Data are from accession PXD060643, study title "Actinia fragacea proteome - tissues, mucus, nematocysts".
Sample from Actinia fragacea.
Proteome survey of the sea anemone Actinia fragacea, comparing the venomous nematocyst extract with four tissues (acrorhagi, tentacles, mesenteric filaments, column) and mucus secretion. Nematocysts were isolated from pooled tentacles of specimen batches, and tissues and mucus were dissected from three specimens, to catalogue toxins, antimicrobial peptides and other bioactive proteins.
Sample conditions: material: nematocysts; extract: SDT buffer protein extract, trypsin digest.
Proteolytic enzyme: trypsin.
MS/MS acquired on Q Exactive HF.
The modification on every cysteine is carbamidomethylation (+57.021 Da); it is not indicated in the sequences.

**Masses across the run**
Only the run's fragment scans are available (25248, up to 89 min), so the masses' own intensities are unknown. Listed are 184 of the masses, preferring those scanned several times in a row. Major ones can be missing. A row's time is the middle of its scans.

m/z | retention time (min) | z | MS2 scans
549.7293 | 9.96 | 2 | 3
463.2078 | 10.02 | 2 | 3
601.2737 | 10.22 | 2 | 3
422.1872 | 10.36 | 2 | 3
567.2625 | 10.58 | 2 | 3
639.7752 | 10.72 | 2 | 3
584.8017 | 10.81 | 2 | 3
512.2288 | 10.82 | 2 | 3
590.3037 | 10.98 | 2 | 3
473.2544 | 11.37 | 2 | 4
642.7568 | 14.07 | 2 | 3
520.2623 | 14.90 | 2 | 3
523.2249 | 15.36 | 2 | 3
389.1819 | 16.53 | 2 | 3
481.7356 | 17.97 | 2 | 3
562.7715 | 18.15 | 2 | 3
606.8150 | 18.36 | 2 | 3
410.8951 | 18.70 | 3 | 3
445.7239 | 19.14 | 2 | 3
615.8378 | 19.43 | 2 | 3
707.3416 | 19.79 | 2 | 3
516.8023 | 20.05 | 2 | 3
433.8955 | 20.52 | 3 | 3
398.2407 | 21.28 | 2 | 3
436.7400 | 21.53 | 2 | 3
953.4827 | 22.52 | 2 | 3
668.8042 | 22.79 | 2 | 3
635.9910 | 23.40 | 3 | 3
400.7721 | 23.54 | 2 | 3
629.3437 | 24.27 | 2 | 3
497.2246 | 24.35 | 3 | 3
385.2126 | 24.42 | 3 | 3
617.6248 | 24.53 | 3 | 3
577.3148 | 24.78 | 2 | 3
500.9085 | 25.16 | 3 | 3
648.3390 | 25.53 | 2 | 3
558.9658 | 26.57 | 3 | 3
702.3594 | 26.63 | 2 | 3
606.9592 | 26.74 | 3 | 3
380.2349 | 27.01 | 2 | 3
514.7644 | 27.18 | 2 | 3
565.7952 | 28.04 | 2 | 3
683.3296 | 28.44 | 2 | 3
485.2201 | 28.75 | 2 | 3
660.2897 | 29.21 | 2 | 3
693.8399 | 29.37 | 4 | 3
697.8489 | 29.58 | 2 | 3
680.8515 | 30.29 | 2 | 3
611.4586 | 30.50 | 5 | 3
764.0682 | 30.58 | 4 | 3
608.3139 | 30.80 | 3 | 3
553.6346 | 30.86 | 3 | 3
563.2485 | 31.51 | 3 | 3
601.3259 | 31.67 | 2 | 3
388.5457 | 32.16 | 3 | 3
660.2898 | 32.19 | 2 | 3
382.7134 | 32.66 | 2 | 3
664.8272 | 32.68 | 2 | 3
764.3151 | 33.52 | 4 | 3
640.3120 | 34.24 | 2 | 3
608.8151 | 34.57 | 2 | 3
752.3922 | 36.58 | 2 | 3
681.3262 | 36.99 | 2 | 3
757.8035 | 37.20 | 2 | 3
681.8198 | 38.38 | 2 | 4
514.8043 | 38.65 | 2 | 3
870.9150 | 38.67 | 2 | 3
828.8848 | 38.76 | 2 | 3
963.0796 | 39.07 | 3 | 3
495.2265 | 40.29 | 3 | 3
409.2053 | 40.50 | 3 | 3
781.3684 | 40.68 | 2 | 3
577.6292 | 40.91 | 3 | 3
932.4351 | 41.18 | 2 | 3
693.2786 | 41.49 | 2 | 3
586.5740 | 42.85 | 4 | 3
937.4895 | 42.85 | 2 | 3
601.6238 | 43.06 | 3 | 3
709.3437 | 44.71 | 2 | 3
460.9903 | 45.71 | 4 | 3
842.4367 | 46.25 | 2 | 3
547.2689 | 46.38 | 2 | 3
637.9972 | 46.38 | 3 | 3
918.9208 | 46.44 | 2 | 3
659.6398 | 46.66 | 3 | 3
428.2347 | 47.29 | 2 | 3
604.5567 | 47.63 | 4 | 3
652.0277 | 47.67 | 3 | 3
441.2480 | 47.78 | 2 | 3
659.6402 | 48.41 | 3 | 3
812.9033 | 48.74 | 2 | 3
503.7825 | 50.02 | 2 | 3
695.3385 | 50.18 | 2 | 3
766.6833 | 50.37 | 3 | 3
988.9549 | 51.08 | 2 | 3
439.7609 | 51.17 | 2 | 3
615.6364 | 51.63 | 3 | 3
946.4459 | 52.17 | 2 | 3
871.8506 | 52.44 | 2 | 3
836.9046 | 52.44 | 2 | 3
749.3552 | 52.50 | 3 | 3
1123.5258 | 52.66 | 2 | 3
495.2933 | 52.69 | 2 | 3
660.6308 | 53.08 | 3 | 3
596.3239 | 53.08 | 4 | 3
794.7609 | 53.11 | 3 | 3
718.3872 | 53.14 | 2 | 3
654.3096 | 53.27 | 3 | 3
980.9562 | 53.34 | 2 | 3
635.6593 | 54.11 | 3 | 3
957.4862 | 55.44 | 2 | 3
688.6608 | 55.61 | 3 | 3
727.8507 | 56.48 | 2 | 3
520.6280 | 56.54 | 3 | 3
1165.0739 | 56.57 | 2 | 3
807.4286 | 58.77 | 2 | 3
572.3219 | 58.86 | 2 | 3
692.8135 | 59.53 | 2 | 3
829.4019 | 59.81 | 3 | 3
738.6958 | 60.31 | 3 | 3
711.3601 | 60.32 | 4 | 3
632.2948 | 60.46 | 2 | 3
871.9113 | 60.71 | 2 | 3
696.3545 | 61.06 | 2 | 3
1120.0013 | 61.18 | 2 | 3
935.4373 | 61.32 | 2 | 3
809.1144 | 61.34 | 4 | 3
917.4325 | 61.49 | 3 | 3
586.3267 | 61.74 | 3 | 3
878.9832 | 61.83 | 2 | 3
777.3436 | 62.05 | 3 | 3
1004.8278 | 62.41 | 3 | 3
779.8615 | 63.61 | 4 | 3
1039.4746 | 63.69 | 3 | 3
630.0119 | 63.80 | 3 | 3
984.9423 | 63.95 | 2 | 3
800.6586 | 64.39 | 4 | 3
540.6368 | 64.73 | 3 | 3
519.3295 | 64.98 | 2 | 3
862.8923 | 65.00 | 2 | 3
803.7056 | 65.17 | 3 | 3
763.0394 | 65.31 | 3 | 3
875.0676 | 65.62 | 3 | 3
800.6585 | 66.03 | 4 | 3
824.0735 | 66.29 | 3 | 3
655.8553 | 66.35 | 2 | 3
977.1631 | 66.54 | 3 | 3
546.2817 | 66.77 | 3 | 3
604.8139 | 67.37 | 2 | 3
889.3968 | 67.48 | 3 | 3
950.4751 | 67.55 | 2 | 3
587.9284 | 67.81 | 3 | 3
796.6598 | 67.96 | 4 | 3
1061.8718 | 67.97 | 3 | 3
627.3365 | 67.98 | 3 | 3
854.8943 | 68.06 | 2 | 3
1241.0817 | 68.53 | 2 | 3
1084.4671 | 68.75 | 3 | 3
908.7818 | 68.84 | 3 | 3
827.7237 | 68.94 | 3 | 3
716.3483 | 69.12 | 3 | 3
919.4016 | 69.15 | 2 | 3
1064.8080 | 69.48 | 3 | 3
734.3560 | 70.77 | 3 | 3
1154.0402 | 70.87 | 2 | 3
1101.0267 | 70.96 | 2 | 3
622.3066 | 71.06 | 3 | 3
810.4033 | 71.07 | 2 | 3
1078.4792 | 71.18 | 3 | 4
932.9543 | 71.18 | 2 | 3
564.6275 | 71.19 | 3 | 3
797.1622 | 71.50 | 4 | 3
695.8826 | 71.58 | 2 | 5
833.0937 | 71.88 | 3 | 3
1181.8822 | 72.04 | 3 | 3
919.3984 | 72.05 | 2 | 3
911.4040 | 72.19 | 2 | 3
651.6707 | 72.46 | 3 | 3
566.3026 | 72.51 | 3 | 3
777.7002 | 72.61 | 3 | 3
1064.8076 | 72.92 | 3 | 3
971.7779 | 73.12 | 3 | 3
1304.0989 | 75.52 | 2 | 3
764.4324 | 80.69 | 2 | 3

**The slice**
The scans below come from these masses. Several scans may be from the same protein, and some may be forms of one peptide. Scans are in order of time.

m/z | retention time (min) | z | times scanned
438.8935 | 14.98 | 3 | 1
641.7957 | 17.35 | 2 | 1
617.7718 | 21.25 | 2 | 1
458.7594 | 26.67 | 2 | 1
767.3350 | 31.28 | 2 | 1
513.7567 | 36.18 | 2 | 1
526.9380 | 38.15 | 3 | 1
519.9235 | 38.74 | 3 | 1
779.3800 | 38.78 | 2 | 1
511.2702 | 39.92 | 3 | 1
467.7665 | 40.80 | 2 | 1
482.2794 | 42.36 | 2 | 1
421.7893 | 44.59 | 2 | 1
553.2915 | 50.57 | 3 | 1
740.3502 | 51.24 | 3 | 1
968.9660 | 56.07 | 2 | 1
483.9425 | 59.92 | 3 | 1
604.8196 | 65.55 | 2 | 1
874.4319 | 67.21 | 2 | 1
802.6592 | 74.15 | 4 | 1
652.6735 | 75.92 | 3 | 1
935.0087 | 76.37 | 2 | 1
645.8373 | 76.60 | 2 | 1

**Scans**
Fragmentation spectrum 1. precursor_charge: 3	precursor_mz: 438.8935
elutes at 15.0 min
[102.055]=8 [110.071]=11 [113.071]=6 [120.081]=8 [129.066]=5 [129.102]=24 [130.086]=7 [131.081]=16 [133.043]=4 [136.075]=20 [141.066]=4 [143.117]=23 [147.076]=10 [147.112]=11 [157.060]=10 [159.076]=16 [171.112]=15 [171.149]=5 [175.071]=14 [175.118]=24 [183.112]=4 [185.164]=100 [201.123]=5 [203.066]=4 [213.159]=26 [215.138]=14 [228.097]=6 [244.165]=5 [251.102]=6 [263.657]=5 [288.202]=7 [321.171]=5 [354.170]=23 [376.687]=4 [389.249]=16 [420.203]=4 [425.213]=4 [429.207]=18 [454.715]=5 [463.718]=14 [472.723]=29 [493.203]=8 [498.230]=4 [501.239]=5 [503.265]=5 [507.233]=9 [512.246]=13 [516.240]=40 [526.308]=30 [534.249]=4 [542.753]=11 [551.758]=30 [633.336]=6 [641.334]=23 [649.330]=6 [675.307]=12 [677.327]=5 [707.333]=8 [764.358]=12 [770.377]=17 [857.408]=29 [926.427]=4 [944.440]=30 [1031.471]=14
Leading candidate: LVASSSEDHTIR 99%
From: NACHT domain- and WD repeat-containing protein 1-like isoform X1 (LOC116288205, A0A6P8H377, Actinia tenebrosa)
Labelled peaks: a2 185.164, y9++ 516.240, y4 526.308, y8 944.440, y10++ 551.758, y8++ 472.723, y7 857.408, b2 213.159, y1 175.118, y5 641.334, internal-VA-CO 143.117, y7++ 429.207, y6 770.377, y3 389.249, internal-AS-CO 131.081, internal-AS 159.076, internal-VA 171.112, internal-SS 175.071, internal-TI 215.138, b9++ 463.718, y9 1031.471, H immonium 110.071, y10-H2O++ 542.753, internal-SS-H2O 157.060, internal-SS-CO 147.076, y9-H2O++ 507.233, E immonium 102.055, y2 288.202, y5++ 321.171, y4++ 263.657, y7-H2O++ 420.203, internal-AS-H2O 141.066, y6-H2O++ 376.687

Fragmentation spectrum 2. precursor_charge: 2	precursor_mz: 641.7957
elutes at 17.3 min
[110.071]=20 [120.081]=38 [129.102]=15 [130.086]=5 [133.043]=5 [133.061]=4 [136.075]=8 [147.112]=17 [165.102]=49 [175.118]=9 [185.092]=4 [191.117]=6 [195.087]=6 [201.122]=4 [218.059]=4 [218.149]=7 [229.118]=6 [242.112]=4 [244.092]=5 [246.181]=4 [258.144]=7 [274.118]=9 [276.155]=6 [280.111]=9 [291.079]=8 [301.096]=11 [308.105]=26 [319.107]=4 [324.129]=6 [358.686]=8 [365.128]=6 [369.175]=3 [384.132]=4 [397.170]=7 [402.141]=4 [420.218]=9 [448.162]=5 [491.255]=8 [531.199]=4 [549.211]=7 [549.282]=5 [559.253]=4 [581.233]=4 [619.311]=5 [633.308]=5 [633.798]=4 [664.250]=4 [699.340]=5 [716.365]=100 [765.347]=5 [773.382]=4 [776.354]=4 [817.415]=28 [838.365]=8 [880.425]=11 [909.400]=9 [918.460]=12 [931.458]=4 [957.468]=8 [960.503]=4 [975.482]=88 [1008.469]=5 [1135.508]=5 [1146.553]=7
Leading candidate: FCGTTPQASTGR 99%
From: NACHT domain- and WD repeat-containing protein 1-like isoform X1 (LOC116288205, A0A6P8H377, Actinia tenebrosa)
Labelled peaks: y7 716.365, y10 975.482, F immonium 120.081, y8 817.415, b2 308.105, y9 918.460, internal-CGT-H2O 301.096, a2 280.111, y4 420.218, y1 175.118, y7++ 358.686, y5 491.255, y10-H2O 957.468, b5-H2O 549.211, b3 365.128, y11 1135.508, b4-H2O 448.162, y6 619.311, C(cam) immonium 133.043, y7-NH3 699.340, internal-CGT 319.107, internal-CG 218.059, y11-H2O++ 559.253
Probably co-isolated: HGNEATLDAVEK (2+, m/z 642.31): y1 147.112, b2 195.087, y2 276.155, b8 838.365, b9 909.400, b10 1008.469, y11 1146.553

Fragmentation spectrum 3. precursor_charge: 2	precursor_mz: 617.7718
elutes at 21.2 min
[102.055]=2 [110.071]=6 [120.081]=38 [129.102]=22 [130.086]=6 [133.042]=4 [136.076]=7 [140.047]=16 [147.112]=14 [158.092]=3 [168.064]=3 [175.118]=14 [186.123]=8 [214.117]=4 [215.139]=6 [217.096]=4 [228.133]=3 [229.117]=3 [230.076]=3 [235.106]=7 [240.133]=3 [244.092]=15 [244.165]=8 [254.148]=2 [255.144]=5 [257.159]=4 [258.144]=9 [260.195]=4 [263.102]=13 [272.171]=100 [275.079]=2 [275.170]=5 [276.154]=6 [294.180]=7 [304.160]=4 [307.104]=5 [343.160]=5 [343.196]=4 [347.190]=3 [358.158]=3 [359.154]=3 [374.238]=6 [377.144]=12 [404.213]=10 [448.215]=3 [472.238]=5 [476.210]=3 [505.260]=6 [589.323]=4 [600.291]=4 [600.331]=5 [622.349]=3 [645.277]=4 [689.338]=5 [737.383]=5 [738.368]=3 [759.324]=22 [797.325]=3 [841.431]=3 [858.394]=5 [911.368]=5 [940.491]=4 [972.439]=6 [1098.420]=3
Leading candidate: FDNVNEEDPR 99%
From: NACHT domain- and WD repeat-containing protein 1-like isoform X1 (LOC116288205, A0A6P8H377, Actinia tenebrosa)
Labelled peaks: y2 272.171, F immonium 120.081, y6 759.324, internal-NE 244.092, y1 175.118, b2 263.102, b3 377.144, internal-NV-CO 186.123, a2 235.106, y8 972.439, y7 858.394, internal-VNE 343.160, y2-NH3 255.144, y5 645.277, internal-NV 214.117, b4 476.210, a4 448.215, internal-DN 230.076, y1-NH3 158.092, E immonium 102.055

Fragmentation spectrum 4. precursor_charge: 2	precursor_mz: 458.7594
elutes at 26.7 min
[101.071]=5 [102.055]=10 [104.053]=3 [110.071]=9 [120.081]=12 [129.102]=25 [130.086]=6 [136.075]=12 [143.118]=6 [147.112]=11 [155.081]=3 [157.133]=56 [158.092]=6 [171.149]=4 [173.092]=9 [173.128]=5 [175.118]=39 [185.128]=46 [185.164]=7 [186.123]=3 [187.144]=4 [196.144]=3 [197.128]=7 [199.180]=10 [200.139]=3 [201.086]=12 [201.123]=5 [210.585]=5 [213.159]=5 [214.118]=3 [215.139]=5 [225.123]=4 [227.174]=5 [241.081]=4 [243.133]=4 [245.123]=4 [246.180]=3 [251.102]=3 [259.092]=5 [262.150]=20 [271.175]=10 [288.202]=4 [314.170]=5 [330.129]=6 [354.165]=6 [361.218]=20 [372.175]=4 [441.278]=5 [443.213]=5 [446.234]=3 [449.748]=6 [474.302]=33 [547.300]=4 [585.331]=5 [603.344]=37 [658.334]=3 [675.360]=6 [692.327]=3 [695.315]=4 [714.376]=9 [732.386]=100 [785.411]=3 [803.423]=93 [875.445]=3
Leading candidate: IAEELVSR 99%
From: UDP-glucuronosyltransferase 1-2-like isoform X1 (LOC116295243, A0A6P8I1Z0, Actinia tenebrosa)
Labelled peaks: y6 732.386, y7 803.423, a2 157.133, b2 185.128, y1 175.118, y5 603.344, y4 474.302, y2 262.150, y3 361.218, internal-AE 201.086, E immonium 102.055, y6-H2O 714.376, internal-AE-CO 173.092, internal-LV-CO 185.164, precursor-H2O++ 449.748, internal-AEE 330.129, y1-NH3 158.092, internal-EEL-H2O 354.165, y5-H2O 585.331, b4 443.213, internal-EL-CO 215.139, b3 314.170, internal-EE 259.092, internal-LV 213.159, internal-EL 243.133, y2-NH3 245.123, internal-EEL 372.175, internal-EE-H2O 241.081, internal-EL-H2O 225.123, y7-H2O 785.411

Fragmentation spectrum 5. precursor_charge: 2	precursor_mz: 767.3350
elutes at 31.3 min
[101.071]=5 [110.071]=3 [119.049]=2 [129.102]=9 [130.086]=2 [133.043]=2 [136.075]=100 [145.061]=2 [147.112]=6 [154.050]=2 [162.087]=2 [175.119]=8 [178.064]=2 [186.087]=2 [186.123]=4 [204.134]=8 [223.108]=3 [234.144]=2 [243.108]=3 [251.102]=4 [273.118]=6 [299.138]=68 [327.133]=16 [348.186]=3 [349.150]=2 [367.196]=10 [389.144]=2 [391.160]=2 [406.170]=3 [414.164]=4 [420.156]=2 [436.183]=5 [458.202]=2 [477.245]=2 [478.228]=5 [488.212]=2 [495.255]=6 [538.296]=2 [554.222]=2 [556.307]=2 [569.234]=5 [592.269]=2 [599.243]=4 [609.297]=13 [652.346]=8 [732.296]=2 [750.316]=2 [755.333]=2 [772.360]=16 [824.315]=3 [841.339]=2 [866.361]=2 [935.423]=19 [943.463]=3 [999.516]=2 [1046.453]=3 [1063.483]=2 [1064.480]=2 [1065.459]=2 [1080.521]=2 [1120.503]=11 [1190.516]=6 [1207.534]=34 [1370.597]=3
Leading candidate: YYSGQYYNQYGK 99%
From: NACHT domain- and WD repeat-containing protein 1-like isoform X1 (LOC116288205, A0A6P8H377, Actinia tenebrosa)
Labelled peaks: Y immonium 136.075, a2 299.138, y10 1207.534, y7 935.423, b2 327.133, y6 772.360, y5 609.297, y9 1120.503, y3 367.196, y1-H2O 129.102, y2 204.134, internal-SGQ 273.118, y10-NH3 1190.516, y4 495.255, y1 147.112, Q immonium 101.071, internal-YSGQ 436.183, internal-QYYN 569.234, y4-NH3 478.228, internal-YS 251.102, b3 414.164, b5 599.243, y2-H2O 186.123, internal-YNQ 406.170, y8-NH3 1046.453, internal-NQ 243.108, y11 1370.597, internal-YS-CO 223.108, y8 M+1 1064.480, internal-GQY 349.150, y5-NH3 592.269, y8 1063.483, y1-NH3 130.086, y4-H2O 477.245, internal-GQ 186.087, y6-NH3 755.333, internal-SG 145.061

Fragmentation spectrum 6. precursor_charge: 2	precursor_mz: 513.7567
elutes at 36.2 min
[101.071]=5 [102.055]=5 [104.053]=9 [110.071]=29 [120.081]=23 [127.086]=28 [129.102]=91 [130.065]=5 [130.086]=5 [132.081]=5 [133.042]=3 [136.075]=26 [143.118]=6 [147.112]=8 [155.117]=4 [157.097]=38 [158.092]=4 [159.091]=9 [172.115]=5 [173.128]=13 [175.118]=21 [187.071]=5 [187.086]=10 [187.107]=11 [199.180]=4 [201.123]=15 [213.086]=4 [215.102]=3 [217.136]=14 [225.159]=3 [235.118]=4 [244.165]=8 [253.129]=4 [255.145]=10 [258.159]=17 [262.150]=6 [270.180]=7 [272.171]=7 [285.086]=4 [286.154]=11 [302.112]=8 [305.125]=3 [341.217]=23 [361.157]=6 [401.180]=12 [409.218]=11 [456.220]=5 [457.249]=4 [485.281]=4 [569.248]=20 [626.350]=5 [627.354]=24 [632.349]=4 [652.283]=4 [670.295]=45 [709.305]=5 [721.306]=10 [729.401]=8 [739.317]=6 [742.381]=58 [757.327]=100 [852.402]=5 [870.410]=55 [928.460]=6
Leading candidate: GVLSTCFSR 99%
From: NACHT domain- and WD repeat-containing protein 1-like isoform X1 (LOC116288205, A0A6P8H377, Actinia tenebrosa)
Labelled peaks: y6 757.327, a2 129.102, y7 870.410, y5 670.295, b2 157.097, F immonium 120.081, y1 175.118, y4 569.248, internal-LS 201.123, internal-LS-CO 173.128, y3 409.218, b3 270.180, y6-H2O 739.317, y2 262.150, y1-NH3 158.092, y5-H2O 652.283, C(cam) immonium 133.042

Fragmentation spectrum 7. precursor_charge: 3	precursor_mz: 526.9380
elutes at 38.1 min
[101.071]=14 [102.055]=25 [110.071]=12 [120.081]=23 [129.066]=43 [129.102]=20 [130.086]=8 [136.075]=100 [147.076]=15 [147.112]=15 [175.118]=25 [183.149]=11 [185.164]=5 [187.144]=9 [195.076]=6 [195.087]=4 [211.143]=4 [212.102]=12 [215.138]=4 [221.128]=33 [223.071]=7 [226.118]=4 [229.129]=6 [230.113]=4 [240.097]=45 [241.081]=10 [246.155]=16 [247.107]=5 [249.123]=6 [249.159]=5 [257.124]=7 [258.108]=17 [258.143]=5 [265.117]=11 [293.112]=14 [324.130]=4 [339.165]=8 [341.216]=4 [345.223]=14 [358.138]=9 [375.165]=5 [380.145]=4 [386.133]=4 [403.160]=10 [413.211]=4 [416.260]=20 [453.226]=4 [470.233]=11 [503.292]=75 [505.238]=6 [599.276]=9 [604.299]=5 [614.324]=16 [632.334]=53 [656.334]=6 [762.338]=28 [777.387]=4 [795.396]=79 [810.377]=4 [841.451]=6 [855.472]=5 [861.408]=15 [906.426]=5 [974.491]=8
Leading candidate: TFQQVLVYEGHEK picked at isotope +1 99%
From: NACHT domain- and WD repeat-containing protein 1-like isoform X1 (LOC116288205, A0A6P8H377, Actinia tenebrosa)
Labelled peaks: Y immonium 136.075, a2 221.128, y6 762.338, E immonium 102.055, F immonium 120.081, y1-H2O 129.102, y1 147.112, y7 861.408, Q immonium 101.071, H immonium 110.071, y4 470.233, y5 599.276, y1-NH3 130.086, y8 974.491, b4 505.238, y11-H2O++ 656.334, b2 249.123, y2-H2O 258.143, internal-QVL 341.216, y3 413.211, internal-EGH 324.130

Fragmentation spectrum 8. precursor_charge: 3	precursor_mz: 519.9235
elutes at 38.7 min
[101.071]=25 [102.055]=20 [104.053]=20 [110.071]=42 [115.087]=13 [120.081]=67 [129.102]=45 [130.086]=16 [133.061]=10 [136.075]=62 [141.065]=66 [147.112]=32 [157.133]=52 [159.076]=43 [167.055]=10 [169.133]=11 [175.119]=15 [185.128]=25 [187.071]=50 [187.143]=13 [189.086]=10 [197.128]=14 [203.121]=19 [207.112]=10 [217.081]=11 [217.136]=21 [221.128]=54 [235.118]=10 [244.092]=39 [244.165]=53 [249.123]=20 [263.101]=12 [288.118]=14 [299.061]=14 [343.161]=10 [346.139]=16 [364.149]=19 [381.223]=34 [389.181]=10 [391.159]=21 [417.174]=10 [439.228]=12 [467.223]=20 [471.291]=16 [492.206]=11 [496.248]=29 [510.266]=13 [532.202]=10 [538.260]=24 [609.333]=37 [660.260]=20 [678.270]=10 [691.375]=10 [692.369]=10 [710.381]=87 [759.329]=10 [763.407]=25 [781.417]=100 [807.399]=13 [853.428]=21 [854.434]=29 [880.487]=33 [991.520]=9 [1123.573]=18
Leading candidate: ADTFDQVATLDHPK 99%
From: NACHT domain- and WD repeat-containing protein 1-like isoform X1 (LOC116288205, A0A6P8H377, Actinia tenebrosa)
Labelled peaks: y7 781.417, y6 710.381, F immonium 120.081, internal-TF-CO 221.128, y2 244.165, b2 187.071, y1-H2O 129.102, a2 159.076, H immonium 110.071, internal-DQ 244.092, y5 609.333, y3 381.223, y8 880.487, y1 147.112, y4 496.248, y7-H2O 763.407, Q immonium 101.071, internal-FDQ 391.159, internal-TLDH 467.223, b6-H2O 660.260, internal-TF 249.123, internal-DTF 364.149, y10 1123.573, y1-NH3 130.086, internal-DTF-H2O 346.139, b3 288.118, internal-FD 263.101, internal-TFDQ 492.206, internal-DT 217.081, internal-DQV 343.161, b7-H2O 759.329, internal-DT-CO 189.086, y6-H2O 692.369, b5-H2O 532.202, b6 678.270, b4-H2O 417.174, internal-HP 235.118, y9-NH3 991.520

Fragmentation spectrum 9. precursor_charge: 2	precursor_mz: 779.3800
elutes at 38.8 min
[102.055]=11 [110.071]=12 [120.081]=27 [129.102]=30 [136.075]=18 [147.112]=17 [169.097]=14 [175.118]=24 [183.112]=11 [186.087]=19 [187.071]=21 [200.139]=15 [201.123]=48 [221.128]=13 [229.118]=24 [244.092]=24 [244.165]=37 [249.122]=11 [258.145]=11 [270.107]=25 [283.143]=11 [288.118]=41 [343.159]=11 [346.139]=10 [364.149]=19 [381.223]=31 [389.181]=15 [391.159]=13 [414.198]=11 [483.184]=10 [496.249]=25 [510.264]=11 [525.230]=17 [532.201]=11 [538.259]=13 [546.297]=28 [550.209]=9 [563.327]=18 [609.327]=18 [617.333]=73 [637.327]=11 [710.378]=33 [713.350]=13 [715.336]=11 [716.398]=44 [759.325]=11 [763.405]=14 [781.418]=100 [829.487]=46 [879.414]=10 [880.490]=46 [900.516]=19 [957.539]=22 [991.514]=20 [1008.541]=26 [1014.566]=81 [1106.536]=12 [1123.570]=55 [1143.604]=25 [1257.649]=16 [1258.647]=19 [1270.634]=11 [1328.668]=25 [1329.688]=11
Same neutral mass as scan 8, at another charge and at about the same time. Shared peaks include scan 8's y2, y3, y4, y5, y6, y7, y8 and y10.
Leading candidate: ADTFDQVATLDHPK 99%
From: NACHT domain- and WD repeat-containing protein 1-like isoform X1 (LOC116288205, A0A6P8H377, Actinia tenebrosa)
Labelled peaks: y7 781.418, y10 1123.570, internal-LD-CO 201.123, y8 880.490, b3 288.118, y2 244.165, y6 710.378, y3 381.223, y1-H2O 129.102, F immonium 120.081, y9 1008.541, b3-H2O 270.107, y4 496.249, internal-LD 229.118, internal-DQ 244.092, b2 187.071, y9-NH3 991.514, internal-DTF 364.149, y5 609.327, y1 147.112, y7-H2O 763.405, internal-FDQ 391.159, internal-TF-CO 221.128, H immonium 110.071, y10-NH3 1106.536, internal-TF 249.122, internal-DQV 343.159, b5-H2O 532.201, y11 1270.634, internal-DQVA 414.198, b7-H2O 759.325, internal-DTF-H2O 346.139, b5 550.209

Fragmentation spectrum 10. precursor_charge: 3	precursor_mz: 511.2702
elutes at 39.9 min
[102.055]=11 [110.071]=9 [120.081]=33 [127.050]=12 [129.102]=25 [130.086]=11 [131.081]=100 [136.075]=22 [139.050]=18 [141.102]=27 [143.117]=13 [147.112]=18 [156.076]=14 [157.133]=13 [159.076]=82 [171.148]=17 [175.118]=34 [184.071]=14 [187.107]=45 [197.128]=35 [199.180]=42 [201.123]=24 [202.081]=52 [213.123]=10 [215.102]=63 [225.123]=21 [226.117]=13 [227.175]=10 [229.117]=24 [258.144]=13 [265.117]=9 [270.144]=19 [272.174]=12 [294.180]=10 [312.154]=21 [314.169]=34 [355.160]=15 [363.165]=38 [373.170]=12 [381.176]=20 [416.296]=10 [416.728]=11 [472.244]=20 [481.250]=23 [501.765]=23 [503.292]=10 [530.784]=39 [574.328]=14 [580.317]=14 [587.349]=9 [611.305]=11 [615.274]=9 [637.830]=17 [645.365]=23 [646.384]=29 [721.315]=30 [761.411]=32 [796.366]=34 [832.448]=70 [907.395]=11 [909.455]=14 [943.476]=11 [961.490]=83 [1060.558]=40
Leading candidate: SAVDVVEADTELKR 99%
From: NACHT domain- and WD repeat-containing protein 1-like isoform X1 (LOC116288205, A0A6P8H377, Actinia tenebrosa)
Labelled peaks: a2 131.081, y8 961.490, b2 159.076, y7 832.448, internal-VD 215.102, internal-VD-CO 187.107, y9 1060.558, y9++ 530.784, y1 175.118, internal-VDV 314.169, y6 761.411, y5 646.384, internal-VE-CO 201.123, internal-VE 229.117, y8++ 481.250, y11++ 637.830, b4-H2O 355.160, y10++ 580.317, b3 258.144, b4 373.170, y8-H2O 943.476, y7++ 416.728, E immonium 102.055, y3 416.296

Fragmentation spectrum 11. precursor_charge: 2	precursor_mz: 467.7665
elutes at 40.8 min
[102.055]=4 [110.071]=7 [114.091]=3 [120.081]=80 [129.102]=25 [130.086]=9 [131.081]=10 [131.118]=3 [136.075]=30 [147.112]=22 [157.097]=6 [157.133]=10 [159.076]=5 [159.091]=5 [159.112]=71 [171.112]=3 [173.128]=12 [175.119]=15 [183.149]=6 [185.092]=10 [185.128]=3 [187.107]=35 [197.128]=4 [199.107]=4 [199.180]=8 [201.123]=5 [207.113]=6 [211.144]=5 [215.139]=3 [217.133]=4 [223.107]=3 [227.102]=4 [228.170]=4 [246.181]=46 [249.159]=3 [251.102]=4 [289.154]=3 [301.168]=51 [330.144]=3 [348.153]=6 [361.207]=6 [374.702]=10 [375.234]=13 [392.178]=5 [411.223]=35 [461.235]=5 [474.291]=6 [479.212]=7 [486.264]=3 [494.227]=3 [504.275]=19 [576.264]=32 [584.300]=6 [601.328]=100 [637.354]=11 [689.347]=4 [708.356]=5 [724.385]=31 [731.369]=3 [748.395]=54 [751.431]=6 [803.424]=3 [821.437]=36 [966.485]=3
Leading candidate: IPSYLDVK 99%
From: NACHT domain- and WD repeat-containing protein 1-like isoform X1 (LOC116288205, A0A6P8H377, Actinia tenebrosa)
Labelled peaks: y2 246.181, y7 821.437, y7++ 411.223, internal-PSYLD 576.264, y6 724.385, Y immonium 136.075, y1-H2O 129.102, y1 147.112, y5 637.354, y1-NH3 130.086, internal-SYLD 479.212, internal-PSY 348.153, y3 361.207, a2 183.149, y4 474.291, b2 211.144, b4 461.235, internal-YLD 392.178, b6 689.347, y2-H2O 228.170, internal-PSY-H2O 330.144, y7-H2O 803.424

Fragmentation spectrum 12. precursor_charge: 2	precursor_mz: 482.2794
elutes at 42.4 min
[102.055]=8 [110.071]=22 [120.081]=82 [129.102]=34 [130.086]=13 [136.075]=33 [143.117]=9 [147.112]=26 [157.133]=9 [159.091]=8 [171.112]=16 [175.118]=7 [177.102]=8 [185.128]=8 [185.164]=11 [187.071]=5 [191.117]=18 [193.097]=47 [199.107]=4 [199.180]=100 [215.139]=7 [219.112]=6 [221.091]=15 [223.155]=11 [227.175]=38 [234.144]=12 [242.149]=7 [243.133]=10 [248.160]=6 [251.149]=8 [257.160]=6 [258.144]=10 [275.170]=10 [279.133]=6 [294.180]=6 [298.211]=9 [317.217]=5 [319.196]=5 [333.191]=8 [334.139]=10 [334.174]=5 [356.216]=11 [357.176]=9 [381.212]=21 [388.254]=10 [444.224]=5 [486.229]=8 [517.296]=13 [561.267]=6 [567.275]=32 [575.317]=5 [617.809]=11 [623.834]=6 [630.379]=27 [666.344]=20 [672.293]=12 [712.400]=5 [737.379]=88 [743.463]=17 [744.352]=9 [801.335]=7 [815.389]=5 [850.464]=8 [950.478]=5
Leading candidate: LIAVGEFSK 99%
From: NACHT domain- and WD repeat-containing protein 1-like isoform X1 (LOC116288205, A0A6P8H377, Actinia tenebrosa)
Labelled peaks: a2 199.180, y7 737.379, F immonium 120.081, b2 227.175, y1-H2O 129.102, y5 567.275, y1 147.112, y3 381.212, y6 666.344, internal-AV 171.112, y1-NH3 130.086, y2 234.144, internal-GEF 334.139, internal-IA-CO 157.133, internal-AVGE 357.176, internal-AV-CO 143.117, b3 298.211, E immonium 102.055, internal-IA 185.128, y8 850.464, internal-GE 187.071, b7-H2O 712.400

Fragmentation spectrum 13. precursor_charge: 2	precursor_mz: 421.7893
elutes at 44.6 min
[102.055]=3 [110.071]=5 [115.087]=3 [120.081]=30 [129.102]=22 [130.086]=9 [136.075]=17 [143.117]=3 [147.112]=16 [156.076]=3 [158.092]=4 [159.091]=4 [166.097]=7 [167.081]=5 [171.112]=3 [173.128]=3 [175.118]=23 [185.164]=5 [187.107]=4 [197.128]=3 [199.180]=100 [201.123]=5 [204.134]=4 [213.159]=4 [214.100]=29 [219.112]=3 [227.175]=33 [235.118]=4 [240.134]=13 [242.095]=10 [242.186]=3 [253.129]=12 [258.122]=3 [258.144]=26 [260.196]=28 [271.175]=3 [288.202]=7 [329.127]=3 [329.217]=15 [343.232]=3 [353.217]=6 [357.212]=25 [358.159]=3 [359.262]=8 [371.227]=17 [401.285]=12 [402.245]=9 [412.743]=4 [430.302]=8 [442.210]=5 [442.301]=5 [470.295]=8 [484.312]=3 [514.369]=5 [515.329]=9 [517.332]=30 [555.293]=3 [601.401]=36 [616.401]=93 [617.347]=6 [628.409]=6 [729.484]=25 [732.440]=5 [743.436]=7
Leading candidate: LLVSAVIK 99%
From: UDP-glucuronosyltransferase 1-2-like isoform X1 (LOC116295243, A0A6P8I1Z0, Actinia tenebrosa)
Labelled peaks: a2 199.180, y6 616.401, b2 227.175, y5 517.332, y2 260.196, internal-VSA 258.144, internal-VSAV 357.212, y7 729.484, y1-H2O 129.102, internal-LVSA 371.227, y1 147.112, internal-VSA-H2O 240.134, y1-NH3 130.086, y4 430.302, y3 359.262, internal-LV-CO 185.164, internal-VS 187.107, internal-LV 213.159, internal-AV-CO 143.117, y2-H2O 242.186, internal-AV 171.112, b5 484.312

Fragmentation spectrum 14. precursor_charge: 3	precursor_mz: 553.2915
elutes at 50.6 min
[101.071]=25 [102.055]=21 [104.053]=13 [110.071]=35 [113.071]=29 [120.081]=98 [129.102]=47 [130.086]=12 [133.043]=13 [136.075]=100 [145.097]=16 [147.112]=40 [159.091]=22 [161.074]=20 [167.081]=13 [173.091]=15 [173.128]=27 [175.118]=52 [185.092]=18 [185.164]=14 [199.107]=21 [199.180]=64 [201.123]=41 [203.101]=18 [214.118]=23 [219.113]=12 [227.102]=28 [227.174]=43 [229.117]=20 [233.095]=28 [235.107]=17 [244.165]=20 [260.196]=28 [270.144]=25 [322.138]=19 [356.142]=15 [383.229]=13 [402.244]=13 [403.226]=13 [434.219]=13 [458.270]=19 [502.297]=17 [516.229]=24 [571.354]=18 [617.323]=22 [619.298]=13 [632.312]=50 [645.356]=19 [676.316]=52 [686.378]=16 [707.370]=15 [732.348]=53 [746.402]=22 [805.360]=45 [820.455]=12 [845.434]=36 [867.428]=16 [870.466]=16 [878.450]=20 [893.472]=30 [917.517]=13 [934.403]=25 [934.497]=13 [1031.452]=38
Leading candidate: LIVSTLPEEGGCLNR 99%
From: NACHT domain- and WD repeat-containing protein 1-like isoform X1 (LOC116288205, A0A6P8H377, Actinia tenebrosa)
Labelled peaks: a2 199.180, y6 676.316, y1 175.118, y7 805.360, b2 227.174, y9 1031.452, y8 934.403, y9++ 516.229, E immonium 102.055, internal-PEE 356.142, y3 402.244, y5 619.298, C(cam) immonium 133.043

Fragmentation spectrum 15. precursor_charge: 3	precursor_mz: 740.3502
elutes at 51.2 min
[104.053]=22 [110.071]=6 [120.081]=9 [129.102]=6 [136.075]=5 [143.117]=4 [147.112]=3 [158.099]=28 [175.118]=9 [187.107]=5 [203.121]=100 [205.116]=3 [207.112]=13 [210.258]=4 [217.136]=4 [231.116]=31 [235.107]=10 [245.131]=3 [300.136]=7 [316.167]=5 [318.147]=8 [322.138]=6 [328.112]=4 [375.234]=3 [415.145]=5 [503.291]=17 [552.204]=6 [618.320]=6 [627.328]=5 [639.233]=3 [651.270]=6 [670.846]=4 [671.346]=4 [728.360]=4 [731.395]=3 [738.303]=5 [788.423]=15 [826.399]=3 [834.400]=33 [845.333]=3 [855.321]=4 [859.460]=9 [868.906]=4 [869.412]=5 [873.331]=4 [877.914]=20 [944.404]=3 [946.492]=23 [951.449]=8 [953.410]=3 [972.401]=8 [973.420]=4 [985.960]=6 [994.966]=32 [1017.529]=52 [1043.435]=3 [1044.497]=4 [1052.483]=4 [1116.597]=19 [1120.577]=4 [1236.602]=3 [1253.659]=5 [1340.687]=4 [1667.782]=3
Leading candidate: MVSFSPDDSHVASAGLDQSIR 99%
From: a variant or close relative of NACHT domain- and WD repeat-containing protein 1-like isoform X1 (LOC116288205, A0A6P8H377, Actinia tenebrosa)
Labelled peaks: a2 203.121, y10 1017.529, y16++ 834.400, y19++ 994.966, b2 231.116, y9 946.492, M immonium 104.053, y17++ 877.914, y11 1116.597, y4 503.291, y7 788.423, internal-SF-CO 207.112, internal-SF 235.107, y1 175.118, y8 859.460, F immonium 120.081, y18++ 951.449, b3 318.147, b3-H2O 300.136, internal-PDDSHV 651.270, y19-H2O++ 985.960, internal-PDDSH 552.204, internal-SFS 322.138, H immonium 110.071, y5 618.320, y17-H2O++ M+1 869.412, internal-SPDD 415.145, y12++ 627.328, y12 1253.659, internal-VS 187.107, y17-H2O++ 868.906, y20++ 1044.497, y14++ 728.360, y13++ M+1 671.346, internal-PDD 328.112, y13 1340.687, y13++ 670.846, y3 375.234, y16 1667.782, y6 731.395

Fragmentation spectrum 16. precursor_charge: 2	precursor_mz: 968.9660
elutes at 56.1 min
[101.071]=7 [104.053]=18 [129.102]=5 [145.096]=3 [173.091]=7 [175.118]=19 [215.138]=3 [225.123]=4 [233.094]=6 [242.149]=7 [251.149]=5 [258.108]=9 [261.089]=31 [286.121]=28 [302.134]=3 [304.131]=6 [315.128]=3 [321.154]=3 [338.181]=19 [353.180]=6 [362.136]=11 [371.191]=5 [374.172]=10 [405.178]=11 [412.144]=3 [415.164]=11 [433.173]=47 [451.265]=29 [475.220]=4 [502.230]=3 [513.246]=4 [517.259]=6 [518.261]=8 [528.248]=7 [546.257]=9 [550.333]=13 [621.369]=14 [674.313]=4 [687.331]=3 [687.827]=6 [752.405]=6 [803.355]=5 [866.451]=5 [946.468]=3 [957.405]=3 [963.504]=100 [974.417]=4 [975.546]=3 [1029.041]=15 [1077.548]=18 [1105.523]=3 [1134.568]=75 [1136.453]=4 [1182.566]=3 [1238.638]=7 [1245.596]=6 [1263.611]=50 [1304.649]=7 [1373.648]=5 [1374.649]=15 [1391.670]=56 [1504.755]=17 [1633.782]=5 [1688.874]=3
Leading candidate: ATMEIQEGNPNMAVLYR 99%
From: a variant or close relative of NACHT domain- and WD repeat-containing protein 1-like isoform X1 (LOC116288205, A0A6P8H377, Actinia tenebrosa)
Labelled peaks: y8 963.504, y10 1134.568, y12 1391.670, y11 1263.611, b4 433.173, internal-ME 261.089, y3 451.265, b3-H2O 286.121, y2 338.181, y1 175.118, M immonium 104.053, y9 1077.548, y13 1504.755, y12-NH3 1374.649, y5 621.369, y4 550.333, b4-H2O 415.164, internal-TME 362.136, a4 405.178, internal-MEI 374.172, b5 546.257, internal-QE 258.108, a5 518.261, b5-H2O 528.248, Q immonium 101.071, b2 173.091, internal-IQ 242.149, b3 304.131, internal-EIQ-H2O 353.180, internal-TM 233.094, y6 752.405, y11-H2O 1245.596, y12-NH3++ 687.827, y12-H2O 1373.648, internal-EIQ 371.191, y14 1633.782, y7 866.451, b7 803.355, internal-PNMAV 513.246, b9 974.417, internal-TMEI 475.220, b6 674.313, y2-NH3 321.154, internal-MEIQ 502.230, y12-H2O++ 687.331, internal-QEG 315.128, a2 145.096

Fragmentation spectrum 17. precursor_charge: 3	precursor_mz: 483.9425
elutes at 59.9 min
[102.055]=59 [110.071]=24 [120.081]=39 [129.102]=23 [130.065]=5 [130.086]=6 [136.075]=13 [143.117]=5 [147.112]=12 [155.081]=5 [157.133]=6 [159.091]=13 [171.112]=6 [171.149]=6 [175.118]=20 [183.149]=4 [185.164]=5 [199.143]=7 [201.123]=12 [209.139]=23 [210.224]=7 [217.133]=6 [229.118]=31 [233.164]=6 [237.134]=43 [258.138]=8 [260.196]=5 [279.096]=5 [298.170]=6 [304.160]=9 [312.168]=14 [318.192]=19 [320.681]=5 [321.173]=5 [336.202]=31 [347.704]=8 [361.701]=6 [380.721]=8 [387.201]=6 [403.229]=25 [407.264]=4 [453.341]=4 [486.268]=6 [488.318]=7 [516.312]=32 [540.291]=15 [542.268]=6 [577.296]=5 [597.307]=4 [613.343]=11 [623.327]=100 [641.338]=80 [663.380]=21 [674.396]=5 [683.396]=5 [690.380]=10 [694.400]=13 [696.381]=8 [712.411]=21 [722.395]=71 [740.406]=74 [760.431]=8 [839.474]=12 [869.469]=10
Leading candidate: LKYDLGPFLVER 99%
From: NACHT domain- and WD repeat-containing protein 1-like isoform X1 (LOC116288205, A0A6P8H377, Actinia tenebrosa)
Labelled peaks: E immonium 102.055, F immonium 120.081, y4 516.312, y3 403.229, y5 663.380, y1 175.118, Y immonium 136.075, b6 690.380, y2 304.160, y6++ 380.721, y6 760.431

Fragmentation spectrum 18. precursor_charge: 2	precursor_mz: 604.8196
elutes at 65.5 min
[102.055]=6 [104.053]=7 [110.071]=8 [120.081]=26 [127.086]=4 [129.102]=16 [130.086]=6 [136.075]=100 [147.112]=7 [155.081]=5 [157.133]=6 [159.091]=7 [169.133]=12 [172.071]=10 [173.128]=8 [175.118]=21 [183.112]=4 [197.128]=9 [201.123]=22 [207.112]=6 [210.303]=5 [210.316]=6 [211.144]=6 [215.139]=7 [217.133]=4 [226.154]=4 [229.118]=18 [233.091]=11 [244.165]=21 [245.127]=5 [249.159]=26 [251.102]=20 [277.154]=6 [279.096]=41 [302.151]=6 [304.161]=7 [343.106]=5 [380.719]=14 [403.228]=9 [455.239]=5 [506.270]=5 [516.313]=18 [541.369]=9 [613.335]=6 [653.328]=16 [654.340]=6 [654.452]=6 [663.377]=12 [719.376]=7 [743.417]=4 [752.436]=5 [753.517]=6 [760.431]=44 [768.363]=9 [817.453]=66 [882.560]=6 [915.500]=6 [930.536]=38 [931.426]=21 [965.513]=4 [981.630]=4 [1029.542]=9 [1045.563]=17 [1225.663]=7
Against scan 17, the neutral mass is about 241.18 Da lighter. Shared peaks include scan 17's y1, y2, y3, y4, y5, y6 and y6++.
Leading candidate: YDLGPFLVER 99%
From: NACHT domain- and WD repeat-containing protein 1-like isoform X1 (LOC116288205, A0A6P8H377, Actinia tenebrosa)
Labelled peaks: Y immonium 136.075, y7 817.453, y6 760.431, b2 279.096, y8 930.536, F immonium 120.081, internal-DL-CO 201.123, y1 175.118, a2 251.102, internal-DL 229.118, y4 516.313, y9 1045.563, y6++ 380.719, y5 663.377, y3 403.228, y2 304.161, internal-GPF 302.151, E immonium 102.055, internal-PF 245.127, internal-GP 155.081, internal-GP-CO 127.086, internal-PF-CO 217.133

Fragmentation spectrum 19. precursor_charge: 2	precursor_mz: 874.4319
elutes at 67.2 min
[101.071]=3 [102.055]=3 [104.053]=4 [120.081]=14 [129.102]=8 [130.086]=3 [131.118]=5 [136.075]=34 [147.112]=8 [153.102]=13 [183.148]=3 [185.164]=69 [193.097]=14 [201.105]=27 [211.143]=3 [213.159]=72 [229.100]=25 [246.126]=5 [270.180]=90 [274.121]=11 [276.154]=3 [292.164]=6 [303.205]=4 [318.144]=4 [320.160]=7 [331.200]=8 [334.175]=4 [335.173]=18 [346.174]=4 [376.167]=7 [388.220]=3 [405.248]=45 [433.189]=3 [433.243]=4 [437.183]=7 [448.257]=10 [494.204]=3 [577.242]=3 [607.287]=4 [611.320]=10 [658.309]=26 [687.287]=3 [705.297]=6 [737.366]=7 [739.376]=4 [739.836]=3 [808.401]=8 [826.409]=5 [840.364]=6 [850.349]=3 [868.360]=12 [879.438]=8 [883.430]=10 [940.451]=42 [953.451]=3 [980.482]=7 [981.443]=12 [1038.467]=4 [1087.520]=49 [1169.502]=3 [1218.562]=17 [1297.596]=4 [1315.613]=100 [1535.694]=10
Leading candidate: IVGYPMFGGSQYIGMK 99%
From: UDP-glucuronosyltransferase 1-2-like isoform X1 (LOC116295243, A0A6P8I1Z0, Actinia tenebrosa)
Labelled peaks: y12 1315.613, b3 270.180, b2 213.159, a2 185.164, y10 1087.520, a4 405.248, y9 940.451, Y immonium 136.075, internal-PM-CO 201.105, y12++ 658.309, internal-PM 229.100, y3 335.173, y11 1218.562, F immonium 120.081, y5 611.320, y4 448.257, y14 1535.694, y8 883.430, b7 808.401, y1 147.112, y1-H2O 129.102, internal-PMF 376.167, internal-VGY 320.160, y7 826.409, y12-H2O 1297.596, internal-YIG 334.175, y6 739.376, M immonium 104.053, y3-NH3 318.144, b4 433.243, y1-NH3 130.086, y13++ 739.836, Q immonium 101.071, internal-PMFG 433.189, internal-PMFGGS 577.242
Probably co-isolated: LCYVALDFEQEM[Oxidation]QTAASSSSLEK (3+, m/z 875.07): b2 274.121, y2 276.154, b3 437.183, b5 607.287, y7 737.366, y9 879.438, y10 980.482

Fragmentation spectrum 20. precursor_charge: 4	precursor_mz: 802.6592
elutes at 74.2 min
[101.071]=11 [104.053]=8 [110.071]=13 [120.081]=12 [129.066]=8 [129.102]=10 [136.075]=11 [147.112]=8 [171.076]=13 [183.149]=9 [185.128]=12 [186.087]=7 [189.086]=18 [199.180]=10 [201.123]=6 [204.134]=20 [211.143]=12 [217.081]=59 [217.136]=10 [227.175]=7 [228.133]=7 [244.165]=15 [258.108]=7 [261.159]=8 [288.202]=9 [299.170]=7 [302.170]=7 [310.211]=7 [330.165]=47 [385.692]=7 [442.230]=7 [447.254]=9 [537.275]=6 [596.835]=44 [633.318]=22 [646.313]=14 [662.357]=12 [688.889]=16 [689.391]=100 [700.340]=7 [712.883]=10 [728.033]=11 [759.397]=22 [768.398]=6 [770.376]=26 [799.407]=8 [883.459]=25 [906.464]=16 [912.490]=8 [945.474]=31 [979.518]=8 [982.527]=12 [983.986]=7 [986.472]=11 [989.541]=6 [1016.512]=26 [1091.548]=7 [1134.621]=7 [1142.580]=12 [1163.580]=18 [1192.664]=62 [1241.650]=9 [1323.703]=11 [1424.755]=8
Leading candidate: TDILSAIHQYVGQNNP[Oxidation]TM[Oxidation]PLVLHGESGVGK 35%
From: a variant or close relative of NACHT domain- and WD repeat-containing protein 1-like isoform X1 (LOC116288205, A0A6P8H377, Actinia tenebrosa), if the peptide is right
Labelled peaks: y12 1192.664, b2 217.081, b3 330.165, y12++ 596.835, y8 770.376, y9 883.459, y7 633.318, y2 204.134, a2 189.086, H immonium 110.071, internal-AI 185.128, b10 1142.580, internal-PL 211.143, y10 982.527, Q immonium 101.071, Y immonium 136.075, y1-H2O 129.102, internal-IL-CO 199.180, internal-PL-CO 183.149, y5 447.254, b11 1241.650, y1 147.112, M immonium 104.053, b9 979.518, internal-IL 227.175, y19++ 983.986, y8++ 385.692, a3 302.170, internal-PLV 310.211, internal-GQ 186.087, y9++ 442.230, internal-LS 201.123, y15-H2O++ 768.398

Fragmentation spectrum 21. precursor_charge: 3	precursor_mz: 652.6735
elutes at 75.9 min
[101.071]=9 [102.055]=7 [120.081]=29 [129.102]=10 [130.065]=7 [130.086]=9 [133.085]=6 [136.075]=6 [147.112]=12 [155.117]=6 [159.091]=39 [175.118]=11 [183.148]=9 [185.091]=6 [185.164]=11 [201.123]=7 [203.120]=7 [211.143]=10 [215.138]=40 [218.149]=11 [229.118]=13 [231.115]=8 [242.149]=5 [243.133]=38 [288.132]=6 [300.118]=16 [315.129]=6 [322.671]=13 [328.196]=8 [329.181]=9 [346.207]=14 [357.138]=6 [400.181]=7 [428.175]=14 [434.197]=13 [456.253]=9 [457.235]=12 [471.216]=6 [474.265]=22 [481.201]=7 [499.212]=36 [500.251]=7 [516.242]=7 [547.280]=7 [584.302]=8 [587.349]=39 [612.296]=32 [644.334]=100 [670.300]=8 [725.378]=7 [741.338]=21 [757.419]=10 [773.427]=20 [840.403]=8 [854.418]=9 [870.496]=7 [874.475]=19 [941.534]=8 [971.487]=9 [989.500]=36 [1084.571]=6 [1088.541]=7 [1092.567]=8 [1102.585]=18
Leading candidate: LEPSDGAAILDTWLQQAK 99%
From: NACHT domain- and WD repeat-containing protein 1-like isoform X1 (LOC116288205, A0A6P8H377, Actinia tenebrosa)
Labelled peaks: a2 215.138, y5 587.349, W immonium 159.091, b2 243.133, y8 989.500, internal-PSDGAA 499.212, y4 474.265, b8 741.338, y6 773.427, y7 874.475, y9 1102.585, internal-PSD 300.118, y3 346.207, internal-PSDGA 428.175, internal-LD 229.118, y1 147.112, y4-NH3 457.235, y2 218.149, y1-H2O 129.102, Q immonium 101.071, b9 854.418, y3-NH3 329.181, y8-H2O 971.487, y4-H2O 456.253, y1-NH3 130.086, b7 670.300, y3-H2O 328.196, y2-NH3 201.123, internal-LDTW 516.242, E immonium 102.055, internal-PS 185.091, internal-PSDG 357.138, internal-DGAA 315.129, y9-H2O 1084.571, internal-TW 288.132, internal-LQ 242.149

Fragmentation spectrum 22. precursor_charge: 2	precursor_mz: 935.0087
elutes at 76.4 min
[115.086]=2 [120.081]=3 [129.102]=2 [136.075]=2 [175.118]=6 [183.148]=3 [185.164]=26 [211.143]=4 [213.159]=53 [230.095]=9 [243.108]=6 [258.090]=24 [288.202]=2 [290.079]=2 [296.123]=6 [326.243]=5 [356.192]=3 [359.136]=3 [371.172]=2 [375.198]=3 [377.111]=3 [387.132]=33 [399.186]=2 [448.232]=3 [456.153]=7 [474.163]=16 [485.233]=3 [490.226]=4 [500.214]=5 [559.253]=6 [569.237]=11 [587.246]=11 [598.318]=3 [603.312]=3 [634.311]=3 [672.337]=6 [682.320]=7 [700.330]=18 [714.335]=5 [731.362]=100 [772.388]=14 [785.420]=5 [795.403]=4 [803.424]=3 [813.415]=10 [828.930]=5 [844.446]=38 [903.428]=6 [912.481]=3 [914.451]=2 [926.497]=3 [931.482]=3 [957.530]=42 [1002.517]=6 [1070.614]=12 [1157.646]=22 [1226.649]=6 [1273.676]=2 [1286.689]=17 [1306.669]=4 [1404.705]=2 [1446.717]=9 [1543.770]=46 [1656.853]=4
Leading candidate: IVLPCESILLPWCIR 99%
From: NACHT domain- and WD repeat-containing protein 1-like isoform X1 (LOC116288205, A0A6P8H377, Actinia tenebrosa)
Labelled peaks: y5 731.362, b2 213.159, y12 1543.770, y7 957.530, y6 844.446, internal-PCE 387.132, a2 185.164, internal-PC 258.090, y9 1157.646, internal-PCESIL 700.330, y10 1286.689, internal-PCES 474.163, y12++ 772.388, y8 1070.614, internal-PCESI 587.246, internal-PC-CO 230.095, y11 1446.717, y1 175.118, y5-NH3 714.335, internal-LPCE 500.214, y13++ 828.930, b3 326.243, y13 1656.853, internal-LP 211.143, y3 448.232, precursor-NH3++ 926.497, internal-CES 377.111, y4 634.311, b8 912.481, internal-LP-CO 183.148, internal-LPC 371.172, y2 288.202, internal-CE 290.079

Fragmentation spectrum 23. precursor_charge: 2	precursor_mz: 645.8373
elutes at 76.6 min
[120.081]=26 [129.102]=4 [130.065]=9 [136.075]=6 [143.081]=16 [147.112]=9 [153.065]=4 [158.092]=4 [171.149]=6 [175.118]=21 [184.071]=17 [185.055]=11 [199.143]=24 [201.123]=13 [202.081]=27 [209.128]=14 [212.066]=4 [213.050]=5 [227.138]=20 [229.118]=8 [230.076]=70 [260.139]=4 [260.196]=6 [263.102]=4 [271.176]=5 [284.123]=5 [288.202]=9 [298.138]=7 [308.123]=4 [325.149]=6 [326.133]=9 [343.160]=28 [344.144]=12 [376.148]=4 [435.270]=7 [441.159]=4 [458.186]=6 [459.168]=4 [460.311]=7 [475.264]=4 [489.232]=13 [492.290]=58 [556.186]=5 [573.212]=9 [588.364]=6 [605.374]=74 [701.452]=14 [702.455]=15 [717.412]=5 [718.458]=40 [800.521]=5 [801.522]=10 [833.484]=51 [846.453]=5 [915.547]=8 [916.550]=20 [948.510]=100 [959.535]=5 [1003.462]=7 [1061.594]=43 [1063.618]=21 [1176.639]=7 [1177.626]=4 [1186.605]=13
Leading candidate: NDLDDILGFLR 99%
From: NACHT domain- and WD repeat-containing protein 1-like isoform X1 (LOC116288205, A0A6P8H377, Actinia tenebrosa)
Labelled peaks: y8 948.510, y5 605.374, b2 230.076, y4 492.290, y7 833.484, y9 1061.594, y6 718.458, b3 343.160, a2 202.081, F immonium 120.081, y1 175.118, internal-DL-CO 201.123, internal-DLD 344.144, b3-NH3 326.133, b5 573.212, y2 288.202, internal-DL 229.118, y3 435.270, b9 1003.462, b4 458.186, b3-H2O 325.149, y2-NH3 271.176, b2-NH3 213.050, b5-NH3 556.186, b2-H2O 212.066, internal-DLDD 459.168, y1-NH3 158.092, y4-NH3 475.264, b4-NH3 441.159

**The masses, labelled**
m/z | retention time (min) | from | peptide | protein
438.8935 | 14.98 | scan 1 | LVASSSEDHTIR | NACHT domain- and WD repeat-containing protein 1-like isoform X1 (A0A6P8H377)
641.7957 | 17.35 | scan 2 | FCGTTPQASTGR | NACHT domain- and WD repeat-containing protein 1-like isoform X1 (A0A6P8H377)
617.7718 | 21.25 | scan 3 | FDNVNEEDPR | NACHT domain- and WD repeat-containing protein 1-like isoform X1 (A0A6P8H377)
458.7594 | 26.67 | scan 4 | IAEELVSR | UDP-glucuronosyltransferase 1-2-like isoform X1 (A0A6P8I1Z0)
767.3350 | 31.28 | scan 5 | YYSGQYYNQYGK | NACHT domain- and WD repeat-containing protein 1-like isoform X1 (A0A6P8H377)
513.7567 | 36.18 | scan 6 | GVLSTCFSR | NACHT domain- and WD repeat-containing protein 1-like isoform X1 (A0A6P8H377)
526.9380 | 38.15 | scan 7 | TFQQVLVYEGHEK picked at isotope +1 | NACHT domain- and WD repeat-containing protein 1-like isoform X1 (A0A6P8H377)
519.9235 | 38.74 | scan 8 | ADTFDQVATLDHPK | NACHT domain- and WD repeat-containing protein 1-like isoform X1 (A0A6P8H377)
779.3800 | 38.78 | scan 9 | ADTFDQVATLDHPK | NACHT domain- and WD repeat-containing protein 1-like isoform X1 (A0A6P8H377)
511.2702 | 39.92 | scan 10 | SAVDVVEADTELKR | NACHT domain- and WD repeat-containing protein 1-like isoform X1 (A0A6P8H377)
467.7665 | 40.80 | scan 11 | IPSYLDVK | NACHT domain- and WD repeat-containing protein 1-like isoform X1 (A0A6P8H377)
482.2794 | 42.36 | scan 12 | LIAVGEFSK | NACHT domain- and WD repeat-containing protein 1-like isoform X1 (A0A6P8H377)
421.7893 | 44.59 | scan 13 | LLVSAVIK | UDP-glucuronosyltransferase 1-2-like isoform X1 (A0A6P8I1Z0)
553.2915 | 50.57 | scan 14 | LIVSTLPEEGGCLNR | NACHT domain- and WD repeat-containing protein 1-like isoform X1 (A0A6P8H377)
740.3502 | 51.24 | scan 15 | MVSFSPDDSHVASAGLDQSIR | a variant or close relative of NACHT domain- and WD repeat-containing protein 1-like isoform X1 (A0A6P8H377)
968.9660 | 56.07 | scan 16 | ATMEIQEGNPNMAVLYR | a variant or close relative of NACHT domain- and WD repeat-containing protein 1-like isoform X1 (A0A6P8H377)
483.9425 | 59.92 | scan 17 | LKYDLGPFLVER | NACHT domain- and WD repeat-containing protein 1-like isoform X1 (A0A6P8H377)
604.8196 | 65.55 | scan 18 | YDLGPFLVER | NACHT domain- and WD repeat-containing protein 1-like isoform X1 (A0A6P8H377)
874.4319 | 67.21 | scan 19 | IVGYPMFGGSQYIGMK | UDP-glucuronosyltransferase 1-2-like isoform X1 (A0A6P8I1Z0)
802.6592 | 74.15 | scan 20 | TDILSAIHQYVGQNNP[Oxidation]TM[Oxidation]PLVLHGESGVGK (only a guess) | a variant or close relative of NACHT domain- and WD repeat-containing protein 1-like isoform X1 (A0A6P8H377), if the peptide is right
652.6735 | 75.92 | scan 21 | LEPSDGAAILDTWLQQAK | NACHT domain- and WD repeat-containing protein 1-like isoform X1 (A0A6P8H377)
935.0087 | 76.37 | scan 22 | IVLPCESILLPWCIR | NACHT domain- and WD repeat-containing protein 1-like isoform X1 (A0A6P8H377)
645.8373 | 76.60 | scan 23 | NDLDDILGFLR | NACHT domain- and WD repeat-containing protein 1-like isoform X1 (A0A6P8H377)

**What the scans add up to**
- Scans 1, 2, 3, 5, 6, 7, 8, 9, 10, 11, 12, 14, 15, 16, 17, 18, 21, 22 and 23: 18 peptides of NACHT domain- and WD repeat-containing protein 1-like isoform X1 (LOC116288205, A0A6P8H377, Actinia tenebrosa) or of its close relatives. Scan 20 may belong here too.
- Scans 4, 13 and 19: 3 peptides of UDP-glucuronosyltransferase 1-2-like isoform X1 (LOC116295243, A0A6P8I1Z0, Actinia tenebrosa). These scans cover residues 27-42, 44-51 and 88-95 of its 522 residues.